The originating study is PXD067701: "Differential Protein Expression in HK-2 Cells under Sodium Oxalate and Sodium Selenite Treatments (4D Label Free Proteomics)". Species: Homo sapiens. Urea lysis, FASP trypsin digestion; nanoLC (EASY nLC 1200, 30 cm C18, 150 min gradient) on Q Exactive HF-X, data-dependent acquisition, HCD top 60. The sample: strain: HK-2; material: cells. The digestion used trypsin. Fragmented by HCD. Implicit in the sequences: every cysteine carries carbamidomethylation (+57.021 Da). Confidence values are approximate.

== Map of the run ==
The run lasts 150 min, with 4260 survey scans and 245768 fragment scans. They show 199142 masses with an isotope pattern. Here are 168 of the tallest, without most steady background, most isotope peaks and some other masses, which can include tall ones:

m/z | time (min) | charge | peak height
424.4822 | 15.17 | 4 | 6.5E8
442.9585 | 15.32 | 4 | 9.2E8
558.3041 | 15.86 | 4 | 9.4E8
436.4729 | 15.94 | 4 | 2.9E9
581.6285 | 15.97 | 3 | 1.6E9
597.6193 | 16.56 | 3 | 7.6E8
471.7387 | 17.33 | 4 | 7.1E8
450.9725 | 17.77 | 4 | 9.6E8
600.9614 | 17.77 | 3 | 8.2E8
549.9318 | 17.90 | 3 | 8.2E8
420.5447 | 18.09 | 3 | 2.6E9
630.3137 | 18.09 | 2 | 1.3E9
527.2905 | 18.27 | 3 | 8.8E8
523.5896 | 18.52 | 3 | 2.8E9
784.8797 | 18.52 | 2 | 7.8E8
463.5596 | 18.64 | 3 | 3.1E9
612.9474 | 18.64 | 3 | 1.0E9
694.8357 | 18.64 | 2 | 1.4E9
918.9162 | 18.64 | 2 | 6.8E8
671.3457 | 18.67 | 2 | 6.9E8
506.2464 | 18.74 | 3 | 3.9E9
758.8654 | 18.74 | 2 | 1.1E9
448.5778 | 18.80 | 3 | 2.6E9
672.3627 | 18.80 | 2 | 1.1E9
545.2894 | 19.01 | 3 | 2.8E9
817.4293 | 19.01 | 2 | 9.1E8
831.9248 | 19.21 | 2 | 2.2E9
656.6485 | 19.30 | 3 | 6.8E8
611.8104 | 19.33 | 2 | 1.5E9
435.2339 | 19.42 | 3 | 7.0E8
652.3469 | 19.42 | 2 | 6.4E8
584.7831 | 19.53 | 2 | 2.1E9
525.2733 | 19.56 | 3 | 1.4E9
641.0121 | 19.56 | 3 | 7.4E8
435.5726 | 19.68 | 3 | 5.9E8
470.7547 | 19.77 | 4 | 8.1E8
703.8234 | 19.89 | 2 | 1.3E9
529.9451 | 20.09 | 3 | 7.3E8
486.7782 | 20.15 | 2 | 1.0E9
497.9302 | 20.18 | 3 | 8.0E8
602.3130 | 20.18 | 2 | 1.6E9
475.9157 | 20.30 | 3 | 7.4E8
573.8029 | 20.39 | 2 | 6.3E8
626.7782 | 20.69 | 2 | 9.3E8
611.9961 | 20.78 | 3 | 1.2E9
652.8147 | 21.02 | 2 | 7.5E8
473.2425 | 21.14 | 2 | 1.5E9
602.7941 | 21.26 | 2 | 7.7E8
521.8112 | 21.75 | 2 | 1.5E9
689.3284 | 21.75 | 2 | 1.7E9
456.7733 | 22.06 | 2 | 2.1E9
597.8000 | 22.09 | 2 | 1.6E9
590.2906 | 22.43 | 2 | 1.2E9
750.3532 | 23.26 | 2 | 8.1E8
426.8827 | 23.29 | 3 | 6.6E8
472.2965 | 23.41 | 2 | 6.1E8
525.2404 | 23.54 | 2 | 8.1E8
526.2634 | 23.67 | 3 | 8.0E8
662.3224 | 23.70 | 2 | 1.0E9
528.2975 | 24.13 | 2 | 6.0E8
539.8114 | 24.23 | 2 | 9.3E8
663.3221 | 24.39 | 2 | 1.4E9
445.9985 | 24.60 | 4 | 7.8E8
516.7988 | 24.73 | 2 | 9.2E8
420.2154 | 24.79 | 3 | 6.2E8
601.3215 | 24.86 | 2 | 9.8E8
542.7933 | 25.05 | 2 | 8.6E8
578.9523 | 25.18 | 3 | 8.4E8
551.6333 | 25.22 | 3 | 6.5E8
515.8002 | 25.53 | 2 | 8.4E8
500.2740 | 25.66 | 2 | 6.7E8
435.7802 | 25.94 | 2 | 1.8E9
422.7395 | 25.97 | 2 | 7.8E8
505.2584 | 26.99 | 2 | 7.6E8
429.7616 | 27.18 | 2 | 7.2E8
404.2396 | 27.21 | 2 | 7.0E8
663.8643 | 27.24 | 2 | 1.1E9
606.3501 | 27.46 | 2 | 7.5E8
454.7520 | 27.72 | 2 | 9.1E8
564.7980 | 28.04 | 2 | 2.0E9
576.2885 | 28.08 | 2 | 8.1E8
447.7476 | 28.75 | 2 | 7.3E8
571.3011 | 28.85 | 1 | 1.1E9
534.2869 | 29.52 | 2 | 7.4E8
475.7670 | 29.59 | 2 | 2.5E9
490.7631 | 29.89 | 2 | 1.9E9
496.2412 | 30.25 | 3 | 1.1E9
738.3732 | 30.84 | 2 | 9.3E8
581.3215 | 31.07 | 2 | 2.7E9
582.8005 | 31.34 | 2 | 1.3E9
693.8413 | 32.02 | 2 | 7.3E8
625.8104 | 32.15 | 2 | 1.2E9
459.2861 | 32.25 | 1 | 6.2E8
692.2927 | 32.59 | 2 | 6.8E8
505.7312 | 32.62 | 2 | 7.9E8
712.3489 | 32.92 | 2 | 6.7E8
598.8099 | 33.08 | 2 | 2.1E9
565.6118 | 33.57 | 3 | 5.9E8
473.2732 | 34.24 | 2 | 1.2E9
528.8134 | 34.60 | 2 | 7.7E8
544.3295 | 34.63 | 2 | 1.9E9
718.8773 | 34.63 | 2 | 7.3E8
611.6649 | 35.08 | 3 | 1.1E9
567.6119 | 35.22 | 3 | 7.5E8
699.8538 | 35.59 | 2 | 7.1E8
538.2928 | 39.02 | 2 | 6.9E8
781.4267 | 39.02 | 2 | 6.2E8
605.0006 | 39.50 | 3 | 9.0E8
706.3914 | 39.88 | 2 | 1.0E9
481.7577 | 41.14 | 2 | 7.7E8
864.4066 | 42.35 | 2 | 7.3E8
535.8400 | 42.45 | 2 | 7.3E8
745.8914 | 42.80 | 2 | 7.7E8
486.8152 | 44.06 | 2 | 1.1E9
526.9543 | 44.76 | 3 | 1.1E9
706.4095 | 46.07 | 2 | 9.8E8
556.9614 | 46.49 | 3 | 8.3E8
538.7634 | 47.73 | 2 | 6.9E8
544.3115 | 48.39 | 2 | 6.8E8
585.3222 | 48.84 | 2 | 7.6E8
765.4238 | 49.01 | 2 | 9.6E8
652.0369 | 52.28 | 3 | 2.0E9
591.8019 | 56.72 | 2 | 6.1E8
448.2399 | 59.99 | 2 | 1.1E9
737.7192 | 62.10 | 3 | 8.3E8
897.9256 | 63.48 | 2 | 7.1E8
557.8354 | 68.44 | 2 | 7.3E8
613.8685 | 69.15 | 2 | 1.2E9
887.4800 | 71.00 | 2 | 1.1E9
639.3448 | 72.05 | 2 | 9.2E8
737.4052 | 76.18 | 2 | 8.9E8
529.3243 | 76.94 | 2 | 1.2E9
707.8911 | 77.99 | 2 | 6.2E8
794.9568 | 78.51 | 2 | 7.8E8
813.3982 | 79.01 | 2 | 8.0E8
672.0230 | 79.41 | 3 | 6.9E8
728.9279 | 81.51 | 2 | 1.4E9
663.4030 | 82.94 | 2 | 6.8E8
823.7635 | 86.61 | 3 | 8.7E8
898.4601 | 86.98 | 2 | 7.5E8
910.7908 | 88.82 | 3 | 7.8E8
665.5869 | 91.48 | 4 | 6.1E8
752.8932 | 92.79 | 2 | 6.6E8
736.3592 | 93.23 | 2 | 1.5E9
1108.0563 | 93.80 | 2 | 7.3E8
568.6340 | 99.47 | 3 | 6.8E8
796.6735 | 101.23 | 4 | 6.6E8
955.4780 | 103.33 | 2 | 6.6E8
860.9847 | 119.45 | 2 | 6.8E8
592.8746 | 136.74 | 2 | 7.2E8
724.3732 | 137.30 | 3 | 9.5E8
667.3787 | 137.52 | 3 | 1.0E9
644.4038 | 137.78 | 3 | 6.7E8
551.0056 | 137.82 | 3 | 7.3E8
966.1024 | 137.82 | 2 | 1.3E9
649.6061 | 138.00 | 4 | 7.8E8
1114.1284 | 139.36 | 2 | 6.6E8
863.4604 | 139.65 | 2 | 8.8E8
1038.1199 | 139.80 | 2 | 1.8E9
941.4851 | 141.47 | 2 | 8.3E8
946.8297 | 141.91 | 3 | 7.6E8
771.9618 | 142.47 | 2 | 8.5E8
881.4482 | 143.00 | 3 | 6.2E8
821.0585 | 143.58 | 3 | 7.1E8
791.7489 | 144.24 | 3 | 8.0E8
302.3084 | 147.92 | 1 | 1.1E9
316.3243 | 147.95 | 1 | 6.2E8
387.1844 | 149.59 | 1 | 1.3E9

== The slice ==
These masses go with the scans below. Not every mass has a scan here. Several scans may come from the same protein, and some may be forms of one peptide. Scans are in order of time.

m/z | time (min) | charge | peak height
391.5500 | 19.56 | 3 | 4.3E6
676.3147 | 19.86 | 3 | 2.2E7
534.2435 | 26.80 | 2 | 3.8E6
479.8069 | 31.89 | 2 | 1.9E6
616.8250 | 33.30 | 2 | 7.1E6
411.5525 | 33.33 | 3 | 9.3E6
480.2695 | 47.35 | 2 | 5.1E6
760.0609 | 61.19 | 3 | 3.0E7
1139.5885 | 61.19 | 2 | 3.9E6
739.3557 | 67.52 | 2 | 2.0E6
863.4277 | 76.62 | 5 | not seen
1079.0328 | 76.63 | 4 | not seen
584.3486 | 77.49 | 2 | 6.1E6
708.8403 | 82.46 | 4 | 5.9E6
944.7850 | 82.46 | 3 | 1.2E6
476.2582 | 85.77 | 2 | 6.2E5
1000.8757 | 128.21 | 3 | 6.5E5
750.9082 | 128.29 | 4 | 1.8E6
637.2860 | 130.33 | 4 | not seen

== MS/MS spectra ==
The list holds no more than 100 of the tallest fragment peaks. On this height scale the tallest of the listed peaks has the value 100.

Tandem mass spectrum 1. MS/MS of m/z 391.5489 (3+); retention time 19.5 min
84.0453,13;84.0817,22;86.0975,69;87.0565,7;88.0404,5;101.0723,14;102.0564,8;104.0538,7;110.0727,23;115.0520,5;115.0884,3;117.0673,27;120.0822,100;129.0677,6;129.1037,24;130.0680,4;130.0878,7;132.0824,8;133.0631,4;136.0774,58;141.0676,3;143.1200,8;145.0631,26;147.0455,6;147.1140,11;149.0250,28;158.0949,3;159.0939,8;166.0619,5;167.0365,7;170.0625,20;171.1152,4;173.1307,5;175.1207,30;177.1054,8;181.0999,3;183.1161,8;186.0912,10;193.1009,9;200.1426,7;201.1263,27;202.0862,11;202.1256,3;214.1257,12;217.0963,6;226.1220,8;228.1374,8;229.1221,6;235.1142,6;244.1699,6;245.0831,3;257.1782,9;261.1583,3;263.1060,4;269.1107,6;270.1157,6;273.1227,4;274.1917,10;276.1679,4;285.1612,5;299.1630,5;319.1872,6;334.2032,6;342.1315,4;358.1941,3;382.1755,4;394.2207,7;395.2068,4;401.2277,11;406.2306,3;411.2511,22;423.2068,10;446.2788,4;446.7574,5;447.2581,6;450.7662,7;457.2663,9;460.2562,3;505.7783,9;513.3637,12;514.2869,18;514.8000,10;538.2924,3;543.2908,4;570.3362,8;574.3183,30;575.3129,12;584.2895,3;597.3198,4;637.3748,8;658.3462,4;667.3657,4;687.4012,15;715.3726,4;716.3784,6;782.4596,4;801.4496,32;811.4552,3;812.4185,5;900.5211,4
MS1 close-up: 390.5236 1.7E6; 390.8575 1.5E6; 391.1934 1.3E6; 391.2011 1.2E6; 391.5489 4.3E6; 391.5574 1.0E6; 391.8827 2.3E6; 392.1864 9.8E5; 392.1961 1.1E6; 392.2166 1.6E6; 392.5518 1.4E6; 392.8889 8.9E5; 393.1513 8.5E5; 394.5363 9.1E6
Interpreted peaks:
- immonium L/I, 86.0975
- immonium N, 87.0565
- immonium H, 110.0727
- a2, 117.0673
- immonium Y, 136.0774
- b2, 145.0631
- y1-NH3, 158.0949
- y1, 175.1207
- internal-GGA, 186.0912
- b3, 202.0862
- internal-GAV, 228.1374
- b4, 273.1227
- y2, 274.1917
- internal-AVN, 285.1612
- y3-NH3, 394.2207
- y6^2, 401.2277
- y3, 411.2511
- y7^2, 450.7662
- y9^2, 514.8000
- y4, 574.3183
- y5, 687.4012
- y6, 801.4496
- y7, 900.5211
Possible sequences:
* SGGAVNLYHVR - 0.99
Source protein: Proteasome subunit beta type-5 (PSMB5, P28074)

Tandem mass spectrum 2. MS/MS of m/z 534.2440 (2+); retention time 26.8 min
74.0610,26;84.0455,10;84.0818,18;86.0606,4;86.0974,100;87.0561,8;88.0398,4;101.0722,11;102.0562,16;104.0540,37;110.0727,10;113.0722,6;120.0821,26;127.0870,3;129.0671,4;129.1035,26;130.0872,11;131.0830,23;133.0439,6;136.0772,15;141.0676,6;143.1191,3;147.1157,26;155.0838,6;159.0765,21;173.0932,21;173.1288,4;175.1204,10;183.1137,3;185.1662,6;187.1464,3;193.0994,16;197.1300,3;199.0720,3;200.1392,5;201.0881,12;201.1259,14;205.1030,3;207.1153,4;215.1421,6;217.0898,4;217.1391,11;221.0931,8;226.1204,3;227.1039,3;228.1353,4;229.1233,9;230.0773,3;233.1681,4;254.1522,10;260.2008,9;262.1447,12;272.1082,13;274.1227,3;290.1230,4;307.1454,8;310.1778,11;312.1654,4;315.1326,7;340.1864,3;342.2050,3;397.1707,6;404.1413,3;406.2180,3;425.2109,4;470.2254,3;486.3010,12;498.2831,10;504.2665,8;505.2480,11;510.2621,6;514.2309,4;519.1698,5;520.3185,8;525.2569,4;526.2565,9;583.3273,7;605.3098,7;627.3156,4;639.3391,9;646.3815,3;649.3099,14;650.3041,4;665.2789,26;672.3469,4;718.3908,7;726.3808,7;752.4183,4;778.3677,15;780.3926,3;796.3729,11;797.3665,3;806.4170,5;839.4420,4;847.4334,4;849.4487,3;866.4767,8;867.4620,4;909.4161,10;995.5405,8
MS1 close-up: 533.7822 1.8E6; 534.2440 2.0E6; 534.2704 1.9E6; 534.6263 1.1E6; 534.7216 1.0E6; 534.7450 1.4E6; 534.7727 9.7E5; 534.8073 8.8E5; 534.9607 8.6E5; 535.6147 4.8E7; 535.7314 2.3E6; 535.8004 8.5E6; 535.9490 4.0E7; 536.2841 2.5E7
Interpreted peaks:
- immonium T, 74.0610
- immonium K-NH3, 84.0818
- immonium L/I, 86.0974
- immonium D, 88.0398
- immonium M, 104.0540
- y1-H2O, 129.1035
- y1-NH3, 130.0872
- a2, 131.0830
- immonium C(cam), 133.0439
- b2-H2O, 141.0676
- y1, 147.1157
- b2, 159.0765
- y2, 262.1447
- b3-H2O, 272.1082
- b3, 290.1230
- y4, 505.2480
- internal-CGWD, 519.1698
- y5, 665.2789
- y6, 778.3677
- y7, 909.4161
Possible sequences:
* GTMICGWDK - 0.99
Source protein: Proteasome subunit beta type-5 (PSMB5, P28074)

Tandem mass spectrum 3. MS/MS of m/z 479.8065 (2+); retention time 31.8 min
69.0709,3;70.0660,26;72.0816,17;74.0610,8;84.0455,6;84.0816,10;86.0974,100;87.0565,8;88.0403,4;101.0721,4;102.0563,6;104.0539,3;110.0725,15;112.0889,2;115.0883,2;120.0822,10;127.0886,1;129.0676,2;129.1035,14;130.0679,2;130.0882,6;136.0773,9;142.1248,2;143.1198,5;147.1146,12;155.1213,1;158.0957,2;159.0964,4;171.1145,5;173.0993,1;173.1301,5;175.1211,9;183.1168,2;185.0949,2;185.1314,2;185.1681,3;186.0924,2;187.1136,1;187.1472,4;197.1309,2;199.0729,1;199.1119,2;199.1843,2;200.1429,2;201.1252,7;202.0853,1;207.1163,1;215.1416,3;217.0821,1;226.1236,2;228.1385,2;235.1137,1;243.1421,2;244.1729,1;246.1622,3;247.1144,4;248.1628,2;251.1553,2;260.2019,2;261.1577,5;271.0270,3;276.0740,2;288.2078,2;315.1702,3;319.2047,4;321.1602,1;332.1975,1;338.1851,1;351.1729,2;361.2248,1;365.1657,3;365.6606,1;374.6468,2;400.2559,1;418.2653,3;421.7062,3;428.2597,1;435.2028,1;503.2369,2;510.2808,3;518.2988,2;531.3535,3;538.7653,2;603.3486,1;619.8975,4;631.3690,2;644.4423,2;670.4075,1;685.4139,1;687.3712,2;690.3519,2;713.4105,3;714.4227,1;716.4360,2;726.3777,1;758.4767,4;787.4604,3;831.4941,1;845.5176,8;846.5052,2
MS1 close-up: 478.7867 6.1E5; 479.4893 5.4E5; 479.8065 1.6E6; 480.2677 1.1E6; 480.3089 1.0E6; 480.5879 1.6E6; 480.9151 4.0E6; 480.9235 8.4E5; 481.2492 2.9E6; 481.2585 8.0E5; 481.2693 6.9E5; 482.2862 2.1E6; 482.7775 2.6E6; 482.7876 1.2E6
Interpreted peaks:
- immonium V, 72.0816
- immonium T, 74.0610
- immonium K-NH3, 84.0816
- immonium L/I, 86.0974
- immonium N, 87.0565
- y1-H2O, 129.1035
- y1-NH3, 130.0882
- y1, 147.1146
- a2, 173.1301
- b2-H2O, 183.1168
- b2, 201.1252
- y2, 248.1628
- b3, 315.1702
- y3, 319.2047
- y4-H2O, 400.2559
- y4, 418.2653
- b4, 428.2597
- y5, 531.3535
- y6, 644.4423
- y7, 758.4767
- y8, 845.5176
Possible sequences:
* ISNLLVATK - 0.95
Source protein: Tyrosine-protein kinase JAK1 (JAK1, P23458)

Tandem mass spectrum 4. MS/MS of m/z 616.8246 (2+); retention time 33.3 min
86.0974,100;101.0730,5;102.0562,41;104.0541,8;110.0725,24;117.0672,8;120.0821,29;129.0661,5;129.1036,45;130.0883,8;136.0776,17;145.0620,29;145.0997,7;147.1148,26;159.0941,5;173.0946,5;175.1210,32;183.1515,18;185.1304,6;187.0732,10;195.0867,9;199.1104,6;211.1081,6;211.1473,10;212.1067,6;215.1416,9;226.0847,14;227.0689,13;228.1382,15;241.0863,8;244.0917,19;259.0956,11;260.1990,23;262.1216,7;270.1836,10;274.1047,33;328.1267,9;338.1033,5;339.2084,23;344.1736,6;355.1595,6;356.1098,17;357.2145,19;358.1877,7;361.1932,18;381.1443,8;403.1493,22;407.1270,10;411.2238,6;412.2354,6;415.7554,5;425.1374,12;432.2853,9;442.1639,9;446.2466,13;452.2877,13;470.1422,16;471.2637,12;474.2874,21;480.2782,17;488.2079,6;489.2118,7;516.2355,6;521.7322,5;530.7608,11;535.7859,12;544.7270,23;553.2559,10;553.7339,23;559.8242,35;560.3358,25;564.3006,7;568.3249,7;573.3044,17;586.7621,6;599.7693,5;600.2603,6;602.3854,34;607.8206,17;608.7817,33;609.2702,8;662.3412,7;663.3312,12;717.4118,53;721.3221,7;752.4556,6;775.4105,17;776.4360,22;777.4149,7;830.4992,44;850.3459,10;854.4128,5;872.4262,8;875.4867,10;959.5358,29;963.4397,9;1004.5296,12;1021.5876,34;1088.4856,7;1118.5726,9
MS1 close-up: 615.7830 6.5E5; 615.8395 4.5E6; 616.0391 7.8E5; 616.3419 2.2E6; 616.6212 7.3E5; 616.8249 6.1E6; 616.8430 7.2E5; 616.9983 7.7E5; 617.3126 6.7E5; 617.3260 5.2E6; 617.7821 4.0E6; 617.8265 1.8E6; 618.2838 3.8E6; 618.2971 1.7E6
Interpreted peaks:
- immonium L/I, 86.0974
- immonium E, 102.0562
- a2, 117.0672
- b2, 145.0620
- immonium W, 159.0941
- y1, 175.1210
- b3, 274.1047
- y2-NH3, 344.1736
- internal-LDK, 357.2145
- b4, 403.1493
- y6^2, 415.7554
- y7-H2O^2, 471.2637
- y3, 474.2874
- y7^2, 480.2782
- b5, 516.2355
- y8-H2O^2, 535.7859
- y9-H2O^2, 564.3006
- y9^2, 573.3044
- y4, 602.3854
- p-H2O^2, 607.8206
- y5, 717.4118
- y6, 830.4992
- y7, 959.5358
Possible sequences:
* SGEELDKLWR - 0.99
Source protein: Alpha-2-macroglobulin receptor-associated protein (LRPAP1, P30533)

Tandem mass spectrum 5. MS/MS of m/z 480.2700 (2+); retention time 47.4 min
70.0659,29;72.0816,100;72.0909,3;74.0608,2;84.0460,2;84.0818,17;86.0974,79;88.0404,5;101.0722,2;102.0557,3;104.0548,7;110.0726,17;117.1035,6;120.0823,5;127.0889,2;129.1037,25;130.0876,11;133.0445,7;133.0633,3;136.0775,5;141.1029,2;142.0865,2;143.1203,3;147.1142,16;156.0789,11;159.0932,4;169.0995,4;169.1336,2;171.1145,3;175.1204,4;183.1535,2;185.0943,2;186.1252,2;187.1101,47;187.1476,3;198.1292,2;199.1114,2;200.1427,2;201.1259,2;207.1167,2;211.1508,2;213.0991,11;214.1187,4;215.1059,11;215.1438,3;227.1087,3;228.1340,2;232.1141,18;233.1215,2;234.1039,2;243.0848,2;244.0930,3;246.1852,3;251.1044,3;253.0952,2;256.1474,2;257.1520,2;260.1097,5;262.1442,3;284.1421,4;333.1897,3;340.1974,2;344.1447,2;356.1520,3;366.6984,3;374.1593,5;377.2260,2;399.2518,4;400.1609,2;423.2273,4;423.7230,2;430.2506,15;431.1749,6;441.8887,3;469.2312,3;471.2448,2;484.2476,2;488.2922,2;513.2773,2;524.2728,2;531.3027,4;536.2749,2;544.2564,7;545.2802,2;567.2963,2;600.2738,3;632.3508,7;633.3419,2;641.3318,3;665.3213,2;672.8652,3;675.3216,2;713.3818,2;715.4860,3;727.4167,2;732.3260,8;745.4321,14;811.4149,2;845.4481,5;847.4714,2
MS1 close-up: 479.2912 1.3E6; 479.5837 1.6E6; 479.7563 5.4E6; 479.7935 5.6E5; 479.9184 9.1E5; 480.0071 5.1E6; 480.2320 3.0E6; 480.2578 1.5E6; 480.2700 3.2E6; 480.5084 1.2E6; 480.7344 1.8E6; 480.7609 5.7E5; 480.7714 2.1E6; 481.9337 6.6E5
Interpreted peaks:
- immonium P, 70.0659
- immonium V, 72.0816
- immonium T, 74.0608
- immonium K-NH3, 84.0818
- immonium L/I, 86.0974
- a1, 88.0404
- y1-H2O, 129.1037
- y1-NH3, 130.0876
- y1, 147.1142
- immonium W, 159.0932
- internal-TP-CO, 171.1145
- a2, 187.1101
- internal-LT-CO, 187.1476
- internal-TP, 199.1114
- b2, 215.1059
- internal-LT, 215.1438
- internal-PW-CO, 256.1474
- y4-H2O^2, 257.1520
- internal-PW, 284.1421
- y2, 333.1897
- y3, 430.2506
- y4-H2O, 513.2773
- y4, 531.3027
- y5, 632.3508
- y6-H2O, 727.4167
- y6, 745.4321
Possible sequences:
* DVLTTPWK - 0.99
Source protein: Tyrosine-protein kinase JAK1 (JAK1, P23458)

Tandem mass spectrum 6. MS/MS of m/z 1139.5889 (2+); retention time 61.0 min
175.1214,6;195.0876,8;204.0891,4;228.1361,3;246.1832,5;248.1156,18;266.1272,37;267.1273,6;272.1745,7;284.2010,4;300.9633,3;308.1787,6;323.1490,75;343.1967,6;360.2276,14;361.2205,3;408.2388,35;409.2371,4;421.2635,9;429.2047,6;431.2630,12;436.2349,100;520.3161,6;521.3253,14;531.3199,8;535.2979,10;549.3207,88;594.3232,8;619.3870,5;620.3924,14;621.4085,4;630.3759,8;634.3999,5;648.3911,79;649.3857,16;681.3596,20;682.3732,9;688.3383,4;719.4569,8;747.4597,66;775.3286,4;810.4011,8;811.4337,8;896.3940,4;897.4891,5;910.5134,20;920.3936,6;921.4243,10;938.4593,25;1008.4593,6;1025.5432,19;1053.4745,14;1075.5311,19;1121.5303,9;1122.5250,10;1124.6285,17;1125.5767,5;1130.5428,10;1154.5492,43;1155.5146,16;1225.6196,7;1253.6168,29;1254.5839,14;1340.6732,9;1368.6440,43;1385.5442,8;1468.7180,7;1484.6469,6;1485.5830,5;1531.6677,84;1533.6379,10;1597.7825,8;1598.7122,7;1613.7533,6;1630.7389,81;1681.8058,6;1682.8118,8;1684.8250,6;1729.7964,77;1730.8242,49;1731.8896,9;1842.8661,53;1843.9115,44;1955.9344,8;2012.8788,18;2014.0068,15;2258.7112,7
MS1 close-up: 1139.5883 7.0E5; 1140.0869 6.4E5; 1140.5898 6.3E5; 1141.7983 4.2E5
Interpreted peaks:
- internal-HG, 195.0876
- y2, 246.1832
- b3-H2O, 248.1156
- b3, 266.1272
- b4, 323.1490
- y3-NH3, 343.1967
- y3, 360.2276
- a5, 408.2388
- y4, 431.2630
- b5, 436.2349
- a6, 521.3253
- b6, 549.3207
- y5, 594.3232
- a7, 620.3924
- b7-H2O, 630.3759
- b7, 648.3911
- y6, 681.3596
- a8, 719.4569
- b8, 747.4597
- y7, 810.4011
- b9, 910.5134
- y8-NH3, 921.4243
- y8, 938.4593
- b19-NH3^2, 1008.4593
- b10, 1025.5432
- y9, 1053.4745
- y19^2, 1075.5311
- b11, 1124.6285
- y10, 1154.5492
- y11, 1253.6168
- b13, 1340.6732
- y12, 1368.6440
- b14, 1468.7180
- y13, 1531.6677
- b15, 1597.7825
- y14-NH3, 1613.7533
- y14, 1630.7389
- b16, 1684.8250
- y15, 1729.7964
Possible sequences:
* GAHGIIVVYDVTDQESYANVK - 0.99
Source protein: Ras-related protein Rab-1B (RAB1B, Q9H0U4)

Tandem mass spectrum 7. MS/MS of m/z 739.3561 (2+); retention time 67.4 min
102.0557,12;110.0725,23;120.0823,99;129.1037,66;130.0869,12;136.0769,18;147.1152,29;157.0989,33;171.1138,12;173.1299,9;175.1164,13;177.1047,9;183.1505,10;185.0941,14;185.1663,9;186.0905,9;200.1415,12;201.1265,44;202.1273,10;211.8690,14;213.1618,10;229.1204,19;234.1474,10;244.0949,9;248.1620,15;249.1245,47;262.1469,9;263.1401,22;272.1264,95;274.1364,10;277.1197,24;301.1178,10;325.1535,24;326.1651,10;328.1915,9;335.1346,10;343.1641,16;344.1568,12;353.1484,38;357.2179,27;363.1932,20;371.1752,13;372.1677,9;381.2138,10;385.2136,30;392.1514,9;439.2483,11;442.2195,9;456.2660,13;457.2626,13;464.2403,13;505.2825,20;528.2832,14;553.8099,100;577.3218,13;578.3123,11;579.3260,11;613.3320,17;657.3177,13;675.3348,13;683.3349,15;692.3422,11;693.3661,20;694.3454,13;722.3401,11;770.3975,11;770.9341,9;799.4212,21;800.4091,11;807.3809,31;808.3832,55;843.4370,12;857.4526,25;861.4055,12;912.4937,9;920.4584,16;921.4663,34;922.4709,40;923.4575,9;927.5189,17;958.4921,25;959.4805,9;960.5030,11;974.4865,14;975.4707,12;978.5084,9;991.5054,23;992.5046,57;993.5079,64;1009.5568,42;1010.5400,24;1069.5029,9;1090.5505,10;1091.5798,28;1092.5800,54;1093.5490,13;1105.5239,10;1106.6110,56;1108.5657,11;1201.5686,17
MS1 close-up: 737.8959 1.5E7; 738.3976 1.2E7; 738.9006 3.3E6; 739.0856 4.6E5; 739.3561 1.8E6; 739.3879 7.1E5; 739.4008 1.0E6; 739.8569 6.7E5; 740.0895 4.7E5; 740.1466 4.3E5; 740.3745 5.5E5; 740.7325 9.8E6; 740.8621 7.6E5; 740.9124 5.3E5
Interpreted peaks:
- immonium E, 102.0557
- immonium F, 120.0823
- y1-H2O, 129.1037
- y1-NH3, 130.0869
- y1, 147.1152
- y2, 234.1474
- a2, 249.1245
- b2, 277.1197
- y3, 381.2138
- b3, 392.1514
- y4, 528.2832
- y5, 657.3177
- y6, 770.3975
- y7, 857.4526
- y8, 958.4921
- y9-NH3, 1069.5029
- y10, 1201.5686
Possible sequences:
* FEDQTSLEFFSK - 0.99
Source protein: Ribosome production factor 2 homolog (RPF2, Q9H7B2)

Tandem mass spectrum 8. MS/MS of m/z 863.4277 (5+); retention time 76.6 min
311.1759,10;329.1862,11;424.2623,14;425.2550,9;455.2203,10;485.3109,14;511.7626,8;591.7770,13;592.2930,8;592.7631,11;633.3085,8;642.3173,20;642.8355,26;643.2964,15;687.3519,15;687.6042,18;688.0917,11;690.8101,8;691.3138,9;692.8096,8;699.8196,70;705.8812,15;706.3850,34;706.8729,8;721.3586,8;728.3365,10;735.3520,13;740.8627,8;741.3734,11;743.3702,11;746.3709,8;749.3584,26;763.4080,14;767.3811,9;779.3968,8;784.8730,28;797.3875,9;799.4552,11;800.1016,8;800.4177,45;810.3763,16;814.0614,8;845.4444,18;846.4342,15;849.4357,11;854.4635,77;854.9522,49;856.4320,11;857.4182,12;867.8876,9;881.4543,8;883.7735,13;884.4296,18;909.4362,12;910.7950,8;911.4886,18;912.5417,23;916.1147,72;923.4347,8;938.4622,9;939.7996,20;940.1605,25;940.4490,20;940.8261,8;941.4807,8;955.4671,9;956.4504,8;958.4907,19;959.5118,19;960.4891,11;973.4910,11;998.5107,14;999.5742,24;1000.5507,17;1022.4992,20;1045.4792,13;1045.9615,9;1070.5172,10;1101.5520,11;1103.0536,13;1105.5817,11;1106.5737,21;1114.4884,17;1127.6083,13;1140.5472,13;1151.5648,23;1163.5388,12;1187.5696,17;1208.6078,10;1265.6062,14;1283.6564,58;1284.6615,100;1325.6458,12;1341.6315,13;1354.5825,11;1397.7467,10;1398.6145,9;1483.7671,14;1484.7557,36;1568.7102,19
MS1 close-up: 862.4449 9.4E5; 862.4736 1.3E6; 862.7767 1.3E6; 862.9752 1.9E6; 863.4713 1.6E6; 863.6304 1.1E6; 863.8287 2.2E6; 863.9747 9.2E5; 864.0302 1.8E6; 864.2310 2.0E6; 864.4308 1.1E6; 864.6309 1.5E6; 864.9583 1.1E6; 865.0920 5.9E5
Interpreted peaks:
- b8^2, 455.2203
- b9^2, 511.7626
- b10^2, 591.7770
- y11^2, 633.3085
- b12-H2O^2, 690.8101
- b12-H2O^2+i, 691.3138
- b12^2, 699.8196
- b7-H2O, 728.3365
- b7, 746.3709
- b13^2, 749.3584
- b14^2, 784.8730
- y14^2, 810.3763
- b8, 909.4362
- b17^2, 938.4622
- b9, 1022.4992
- y10, 1208.6078
- y11, 1265.6062
- b12, 1398.6145
- b14, 1568.7102
Possible sequences:
* LTADAHHYLCTDVAPPLIVHNIQNGCHGPICTEYAINK - 0.90
Source protein: Tyrosine-protein kinase JAK1 (JAK1, P23458)

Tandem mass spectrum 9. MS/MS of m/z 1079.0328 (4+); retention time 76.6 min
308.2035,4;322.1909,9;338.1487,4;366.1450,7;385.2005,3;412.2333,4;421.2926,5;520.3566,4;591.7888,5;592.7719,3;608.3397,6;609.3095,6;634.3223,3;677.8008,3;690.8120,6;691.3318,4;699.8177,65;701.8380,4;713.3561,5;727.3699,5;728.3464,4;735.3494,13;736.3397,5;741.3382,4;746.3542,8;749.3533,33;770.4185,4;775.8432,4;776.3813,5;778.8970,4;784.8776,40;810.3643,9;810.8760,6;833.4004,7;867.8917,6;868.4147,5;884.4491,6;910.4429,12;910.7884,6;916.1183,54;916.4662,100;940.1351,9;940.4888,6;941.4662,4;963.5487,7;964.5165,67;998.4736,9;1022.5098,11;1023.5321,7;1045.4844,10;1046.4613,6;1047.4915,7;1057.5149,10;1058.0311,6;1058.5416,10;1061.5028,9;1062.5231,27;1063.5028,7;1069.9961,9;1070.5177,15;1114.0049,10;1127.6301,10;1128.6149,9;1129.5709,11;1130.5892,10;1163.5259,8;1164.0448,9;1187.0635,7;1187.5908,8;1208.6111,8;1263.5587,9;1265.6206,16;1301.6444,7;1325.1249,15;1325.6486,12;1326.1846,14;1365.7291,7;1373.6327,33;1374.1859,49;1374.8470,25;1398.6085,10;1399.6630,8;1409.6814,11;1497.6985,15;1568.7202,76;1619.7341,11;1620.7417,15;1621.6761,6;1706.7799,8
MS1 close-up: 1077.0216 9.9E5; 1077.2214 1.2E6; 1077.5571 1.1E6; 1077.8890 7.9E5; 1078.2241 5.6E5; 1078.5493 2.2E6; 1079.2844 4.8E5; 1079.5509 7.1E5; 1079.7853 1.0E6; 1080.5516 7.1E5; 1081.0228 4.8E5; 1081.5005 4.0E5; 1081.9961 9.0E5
Same neutral mass as scan 8, at another charge and at about the same time. Shared peaks include that scan's b9, b12, b12^2, b13^2, b14, y10, y11 and y14^2.
Interpreted peaks:
- y5, 608.3397
- b6, 609.3095
- b12-H2O^2, 690.8120
- b12^2, 699.8177
- y12^2, 701.8380
- b7-H2O, 728.3464
- b7, 746.3542
- b13^2, 749.3533
- b14-H2O^2, 775.8432
- y14^2, 810.3643
- b15^2, 833.4004
- y8, 998.4736
- b9, 1022.5098
- y10, 1208.6111
- y11, 1265.6206
- b12, 1398.6085
- b13, 1497.6985
- b14, 1568.7202
- y14, 1619.7341
- y14+i, 1620.7417
Possible sequences:
* LTADAHHYLCTDVAPPLIVHNIQNGCHGPICTEYAINK - 0.90
Source protein: Tyrosine-protein kinase JAK1 (JAK1, P23458)

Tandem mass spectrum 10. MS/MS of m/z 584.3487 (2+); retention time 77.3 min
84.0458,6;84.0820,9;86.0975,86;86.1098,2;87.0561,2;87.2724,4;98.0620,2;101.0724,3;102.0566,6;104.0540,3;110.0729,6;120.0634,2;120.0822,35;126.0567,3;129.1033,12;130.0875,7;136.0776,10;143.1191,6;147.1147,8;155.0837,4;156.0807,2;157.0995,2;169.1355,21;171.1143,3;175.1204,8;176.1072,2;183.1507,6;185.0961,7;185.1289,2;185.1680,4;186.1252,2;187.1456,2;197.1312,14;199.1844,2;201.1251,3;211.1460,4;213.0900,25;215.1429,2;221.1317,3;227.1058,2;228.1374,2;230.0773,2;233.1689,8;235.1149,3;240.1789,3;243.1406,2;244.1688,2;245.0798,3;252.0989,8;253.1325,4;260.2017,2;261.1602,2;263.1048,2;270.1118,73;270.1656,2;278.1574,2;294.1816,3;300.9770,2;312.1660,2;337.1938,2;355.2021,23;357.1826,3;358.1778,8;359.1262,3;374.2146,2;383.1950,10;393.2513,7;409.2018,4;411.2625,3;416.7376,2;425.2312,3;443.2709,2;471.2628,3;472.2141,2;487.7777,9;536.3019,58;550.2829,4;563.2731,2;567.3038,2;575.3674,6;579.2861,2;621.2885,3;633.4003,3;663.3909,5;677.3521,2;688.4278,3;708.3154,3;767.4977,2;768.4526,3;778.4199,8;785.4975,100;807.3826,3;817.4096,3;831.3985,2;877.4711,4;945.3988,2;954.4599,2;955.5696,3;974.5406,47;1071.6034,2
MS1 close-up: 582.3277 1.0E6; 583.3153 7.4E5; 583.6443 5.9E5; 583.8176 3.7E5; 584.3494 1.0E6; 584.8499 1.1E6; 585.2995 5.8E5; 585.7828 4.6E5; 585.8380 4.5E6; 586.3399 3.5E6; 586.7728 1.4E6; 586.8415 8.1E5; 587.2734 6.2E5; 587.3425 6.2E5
Interpreted peaks:
- immonium L/I, 86.0975
- y1, 175.1204
- a2, 185.0961
- b2, 213.0900
- b3-H2O, 252.0989
- b3, 270.1118
- a4, 355.2021
- b4, 383.1950
- y7^2, 393.2513
- internal-PITV, 411.2625
- y5, 575.3674
- y7-H2O, 767.4977
- y7, 785.4975
Possible sequences:
* DPGIPITVLSR - 0.90
Source protein: Tyrosine-protein kinase JAK1 (JAK1, P23458)

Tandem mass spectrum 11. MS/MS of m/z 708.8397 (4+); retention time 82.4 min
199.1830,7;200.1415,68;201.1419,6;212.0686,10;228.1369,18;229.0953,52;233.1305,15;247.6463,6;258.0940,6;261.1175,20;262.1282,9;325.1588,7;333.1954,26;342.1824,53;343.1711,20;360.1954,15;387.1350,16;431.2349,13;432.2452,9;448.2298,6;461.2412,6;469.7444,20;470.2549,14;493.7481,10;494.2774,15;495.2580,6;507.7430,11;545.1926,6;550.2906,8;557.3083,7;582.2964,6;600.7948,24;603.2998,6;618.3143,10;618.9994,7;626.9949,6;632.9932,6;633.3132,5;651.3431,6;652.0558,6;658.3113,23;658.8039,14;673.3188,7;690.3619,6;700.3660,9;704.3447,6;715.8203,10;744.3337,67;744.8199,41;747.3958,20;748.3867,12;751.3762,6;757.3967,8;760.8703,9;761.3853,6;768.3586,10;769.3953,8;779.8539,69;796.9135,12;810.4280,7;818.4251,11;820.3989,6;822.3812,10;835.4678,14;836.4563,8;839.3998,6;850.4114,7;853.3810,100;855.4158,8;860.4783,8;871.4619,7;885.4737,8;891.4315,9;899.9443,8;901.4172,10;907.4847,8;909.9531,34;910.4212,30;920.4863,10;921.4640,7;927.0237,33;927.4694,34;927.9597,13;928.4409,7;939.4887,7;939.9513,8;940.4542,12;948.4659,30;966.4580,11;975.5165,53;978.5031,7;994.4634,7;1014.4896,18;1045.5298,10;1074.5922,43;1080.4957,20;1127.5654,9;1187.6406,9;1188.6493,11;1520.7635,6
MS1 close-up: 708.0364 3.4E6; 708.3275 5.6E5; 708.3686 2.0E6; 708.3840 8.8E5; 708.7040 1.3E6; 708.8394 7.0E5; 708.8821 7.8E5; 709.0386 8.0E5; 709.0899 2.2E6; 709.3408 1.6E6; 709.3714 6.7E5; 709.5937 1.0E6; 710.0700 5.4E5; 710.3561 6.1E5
Interpreted peaks:
- y3^2, 247.6463
- b2, 258.0940
- b3, 387.1350
- y7^2, 469.7444
- y3, 494.2774
- b9^2, 507.7430
- b5, 545.1926
- y9^2, 600.7948
- y10^2, 658.3113
- p-H2O^4, 704.3447
- y11^2, 715.8203
- y12^2, 744.3337
- y13^2, 779.8539
- y6-NH3, 822.3812
- y6, 839.3998
- y14^2, 853.3810
- y23^3, 891.4315
- y15-NH3^2, 901.4172
- y7-NH3, 921.4640
- y16^2, 966.4580
- b9, 1014.4896
- y18^2, 1080.4957
- b10, 1127.5654
Possible sequences:
* CPEGTKPMLIFAGDDFDVTEDYRR - 0.99
Source protein: Ribosome production factor 2 homolog (RPF2, Q9H7B2)

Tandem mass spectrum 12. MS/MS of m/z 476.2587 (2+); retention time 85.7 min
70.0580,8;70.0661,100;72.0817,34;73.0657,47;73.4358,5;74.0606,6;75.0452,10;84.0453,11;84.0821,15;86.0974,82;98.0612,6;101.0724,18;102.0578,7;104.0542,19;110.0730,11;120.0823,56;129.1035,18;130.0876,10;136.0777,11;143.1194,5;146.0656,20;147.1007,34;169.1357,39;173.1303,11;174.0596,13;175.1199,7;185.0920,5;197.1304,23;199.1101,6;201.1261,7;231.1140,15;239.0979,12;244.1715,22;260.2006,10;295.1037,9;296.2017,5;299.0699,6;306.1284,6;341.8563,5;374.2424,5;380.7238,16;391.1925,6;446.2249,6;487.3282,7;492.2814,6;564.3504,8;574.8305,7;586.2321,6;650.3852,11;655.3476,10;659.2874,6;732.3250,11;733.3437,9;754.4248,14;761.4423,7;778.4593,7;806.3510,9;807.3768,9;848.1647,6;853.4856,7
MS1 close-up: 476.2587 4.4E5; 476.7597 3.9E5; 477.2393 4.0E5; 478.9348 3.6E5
Interpreted peaks:
- immonium Q-NH3, 84.0453
- immonium K-NH3, 84.0821
- immonium L/I, 86.0974
- immonium Q, 101.0724
- immonium M, 104.0542
- y1-H2O, 129.1035
- y1-NH3, 130.0876
- immonium Y, 136.0777
- a1, 146.0656
- b1, 174.0596
- y4^2, 244.1715
- y2, 260.2006
- y3, 374.2424
- y4, 487.3282
- y5, 650.3852
- y6, 778.4593
Possible sequences:
* (+42.01)-MQYLNIK - 0.99
Source protein: Tyrosine-protein kinase JAK1 (JAK1, P23458)

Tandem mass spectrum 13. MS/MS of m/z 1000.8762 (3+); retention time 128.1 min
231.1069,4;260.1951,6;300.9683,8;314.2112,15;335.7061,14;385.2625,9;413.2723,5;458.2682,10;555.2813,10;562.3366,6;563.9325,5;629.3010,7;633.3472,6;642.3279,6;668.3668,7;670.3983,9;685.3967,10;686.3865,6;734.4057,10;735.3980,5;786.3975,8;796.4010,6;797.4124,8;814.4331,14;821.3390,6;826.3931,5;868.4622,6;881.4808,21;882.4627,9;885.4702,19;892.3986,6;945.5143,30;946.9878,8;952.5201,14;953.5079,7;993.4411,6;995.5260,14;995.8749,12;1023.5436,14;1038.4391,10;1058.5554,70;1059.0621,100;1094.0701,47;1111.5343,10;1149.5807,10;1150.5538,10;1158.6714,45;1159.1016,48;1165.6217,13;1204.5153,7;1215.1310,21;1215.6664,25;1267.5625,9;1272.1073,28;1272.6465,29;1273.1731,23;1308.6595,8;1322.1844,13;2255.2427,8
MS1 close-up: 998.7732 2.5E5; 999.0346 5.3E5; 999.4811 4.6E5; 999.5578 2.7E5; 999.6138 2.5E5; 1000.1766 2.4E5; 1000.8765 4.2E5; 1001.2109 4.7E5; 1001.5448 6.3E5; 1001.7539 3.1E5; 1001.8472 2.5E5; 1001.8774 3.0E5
Interpreted peaks:
- y5^2, 335.7061
- y3, 385.2625
- b4, 458.2682
- b5-NH3, 555.2813
- b6-NH3, 668.3668
- y5, 670.3983
- b6, 685.3967
- b7-NH3, 797.4124
- b7, 814.4331
- y14^2, 868.4622
- b8, 885.4702
- y16^2, 945.5143
- y18^2, 1058.5554
- y18^2+i, 1059.0621
- y19^2, 1094.0701
- y20-H2O^2, 1149.5807
- y21^2, 1215.1310
- b23^2, 1308.6595
Possible sequences:
* KTEVNLEAPEPGVEVIFYLSDREPLR - 0.90
Source protein: Tyrosine-protein kinase JAK1 (JAK1, P23458)

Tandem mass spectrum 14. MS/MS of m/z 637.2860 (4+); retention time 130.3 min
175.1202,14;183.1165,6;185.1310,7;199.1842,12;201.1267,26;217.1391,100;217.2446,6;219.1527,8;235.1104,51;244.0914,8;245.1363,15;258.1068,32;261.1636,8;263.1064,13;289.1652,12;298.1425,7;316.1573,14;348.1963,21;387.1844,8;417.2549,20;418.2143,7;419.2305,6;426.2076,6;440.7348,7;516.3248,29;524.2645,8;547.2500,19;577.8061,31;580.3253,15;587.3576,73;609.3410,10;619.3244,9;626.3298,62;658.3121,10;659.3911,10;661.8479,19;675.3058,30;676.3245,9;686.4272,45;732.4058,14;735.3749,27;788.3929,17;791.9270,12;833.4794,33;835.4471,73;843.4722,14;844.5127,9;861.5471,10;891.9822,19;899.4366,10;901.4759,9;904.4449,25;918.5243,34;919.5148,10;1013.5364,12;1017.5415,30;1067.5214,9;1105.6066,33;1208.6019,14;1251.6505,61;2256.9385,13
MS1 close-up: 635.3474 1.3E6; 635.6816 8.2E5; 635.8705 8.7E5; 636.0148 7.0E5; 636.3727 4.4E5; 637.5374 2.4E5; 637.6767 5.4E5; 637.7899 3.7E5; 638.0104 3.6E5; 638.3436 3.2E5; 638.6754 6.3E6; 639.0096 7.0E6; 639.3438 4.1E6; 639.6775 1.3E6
Interpreted peaks: none made
Possible sequences: unidentified

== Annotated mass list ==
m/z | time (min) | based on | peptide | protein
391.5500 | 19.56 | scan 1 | SGGAVNLYHVR | PSMB5
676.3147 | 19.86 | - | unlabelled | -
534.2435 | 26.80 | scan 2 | GTMICGWDK | PSMB5
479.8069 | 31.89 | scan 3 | ISNLLVATK | JAK1
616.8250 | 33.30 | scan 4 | SGEELDKLWR | LRPAP1
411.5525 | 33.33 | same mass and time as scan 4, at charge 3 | SGEELDKLWR | LRPAP1
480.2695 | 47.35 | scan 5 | DVLTTPWK | JAK1
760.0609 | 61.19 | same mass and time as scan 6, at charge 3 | GAHGIIVVYDVTDQESYANVK | RAB1B
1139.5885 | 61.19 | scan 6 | GAHGIIVVYDVTDQESYANVK | RAB1B
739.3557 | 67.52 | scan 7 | FEDQTSLEFFSK | RPF2
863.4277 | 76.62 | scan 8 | LTADAHHYLCTDVAPPLIVHNIQNGCHGPICTEYAINK | JAK1
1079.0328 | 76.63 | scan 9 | LTADAHHYLCTDVAPPLIVHNIQNGCHGPICTEYAINK | JAK1
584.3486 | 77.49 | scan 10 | DPGIPITVLSR | JAK1
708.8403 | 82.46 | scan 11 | CPEGTKPMLIFAGDDFDVTEDYRR | RPF2
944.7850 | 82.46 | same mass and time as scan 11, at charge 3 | CPEGTKPMLIFAGDDFDVTEDYRR | RPF2
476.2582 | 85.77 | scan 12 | (+42.01)-MQYLNIK | JAK1
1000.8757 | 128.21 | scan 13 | KTEVNLEAPEPGVEVIFYLSDREPLR | JAK1
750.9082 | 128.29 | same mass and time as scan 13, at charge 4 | KTEVNLEAPEPGVEVIFYLSDREPLR | JAK1
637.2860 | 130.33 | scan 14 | unlabelled | -

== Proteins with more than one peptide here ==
- Scans 1 and 2: 2 peptides of Proteasome subunit beta type-5 (PSMB5, P28074). These scans cover residues 157-165 and 229-239 of its 263 residues.
- Scans 3, 5, 8, 9, 10, 12 and 13: 6 peptides of Tyrosine-protein kinase JAK1 (JAK1, P23458). These scans cover residues 1-7, 24-49, 415-452, 551-559, 684-691 and 739-749 of its 1154 residues.
- Scans 7 and 11: 2 peptides of Ribosome production factor 2 homolog (RPF2, Q9H7B2). These scans cover residues 72-83 and 135-158 of its 306 residues.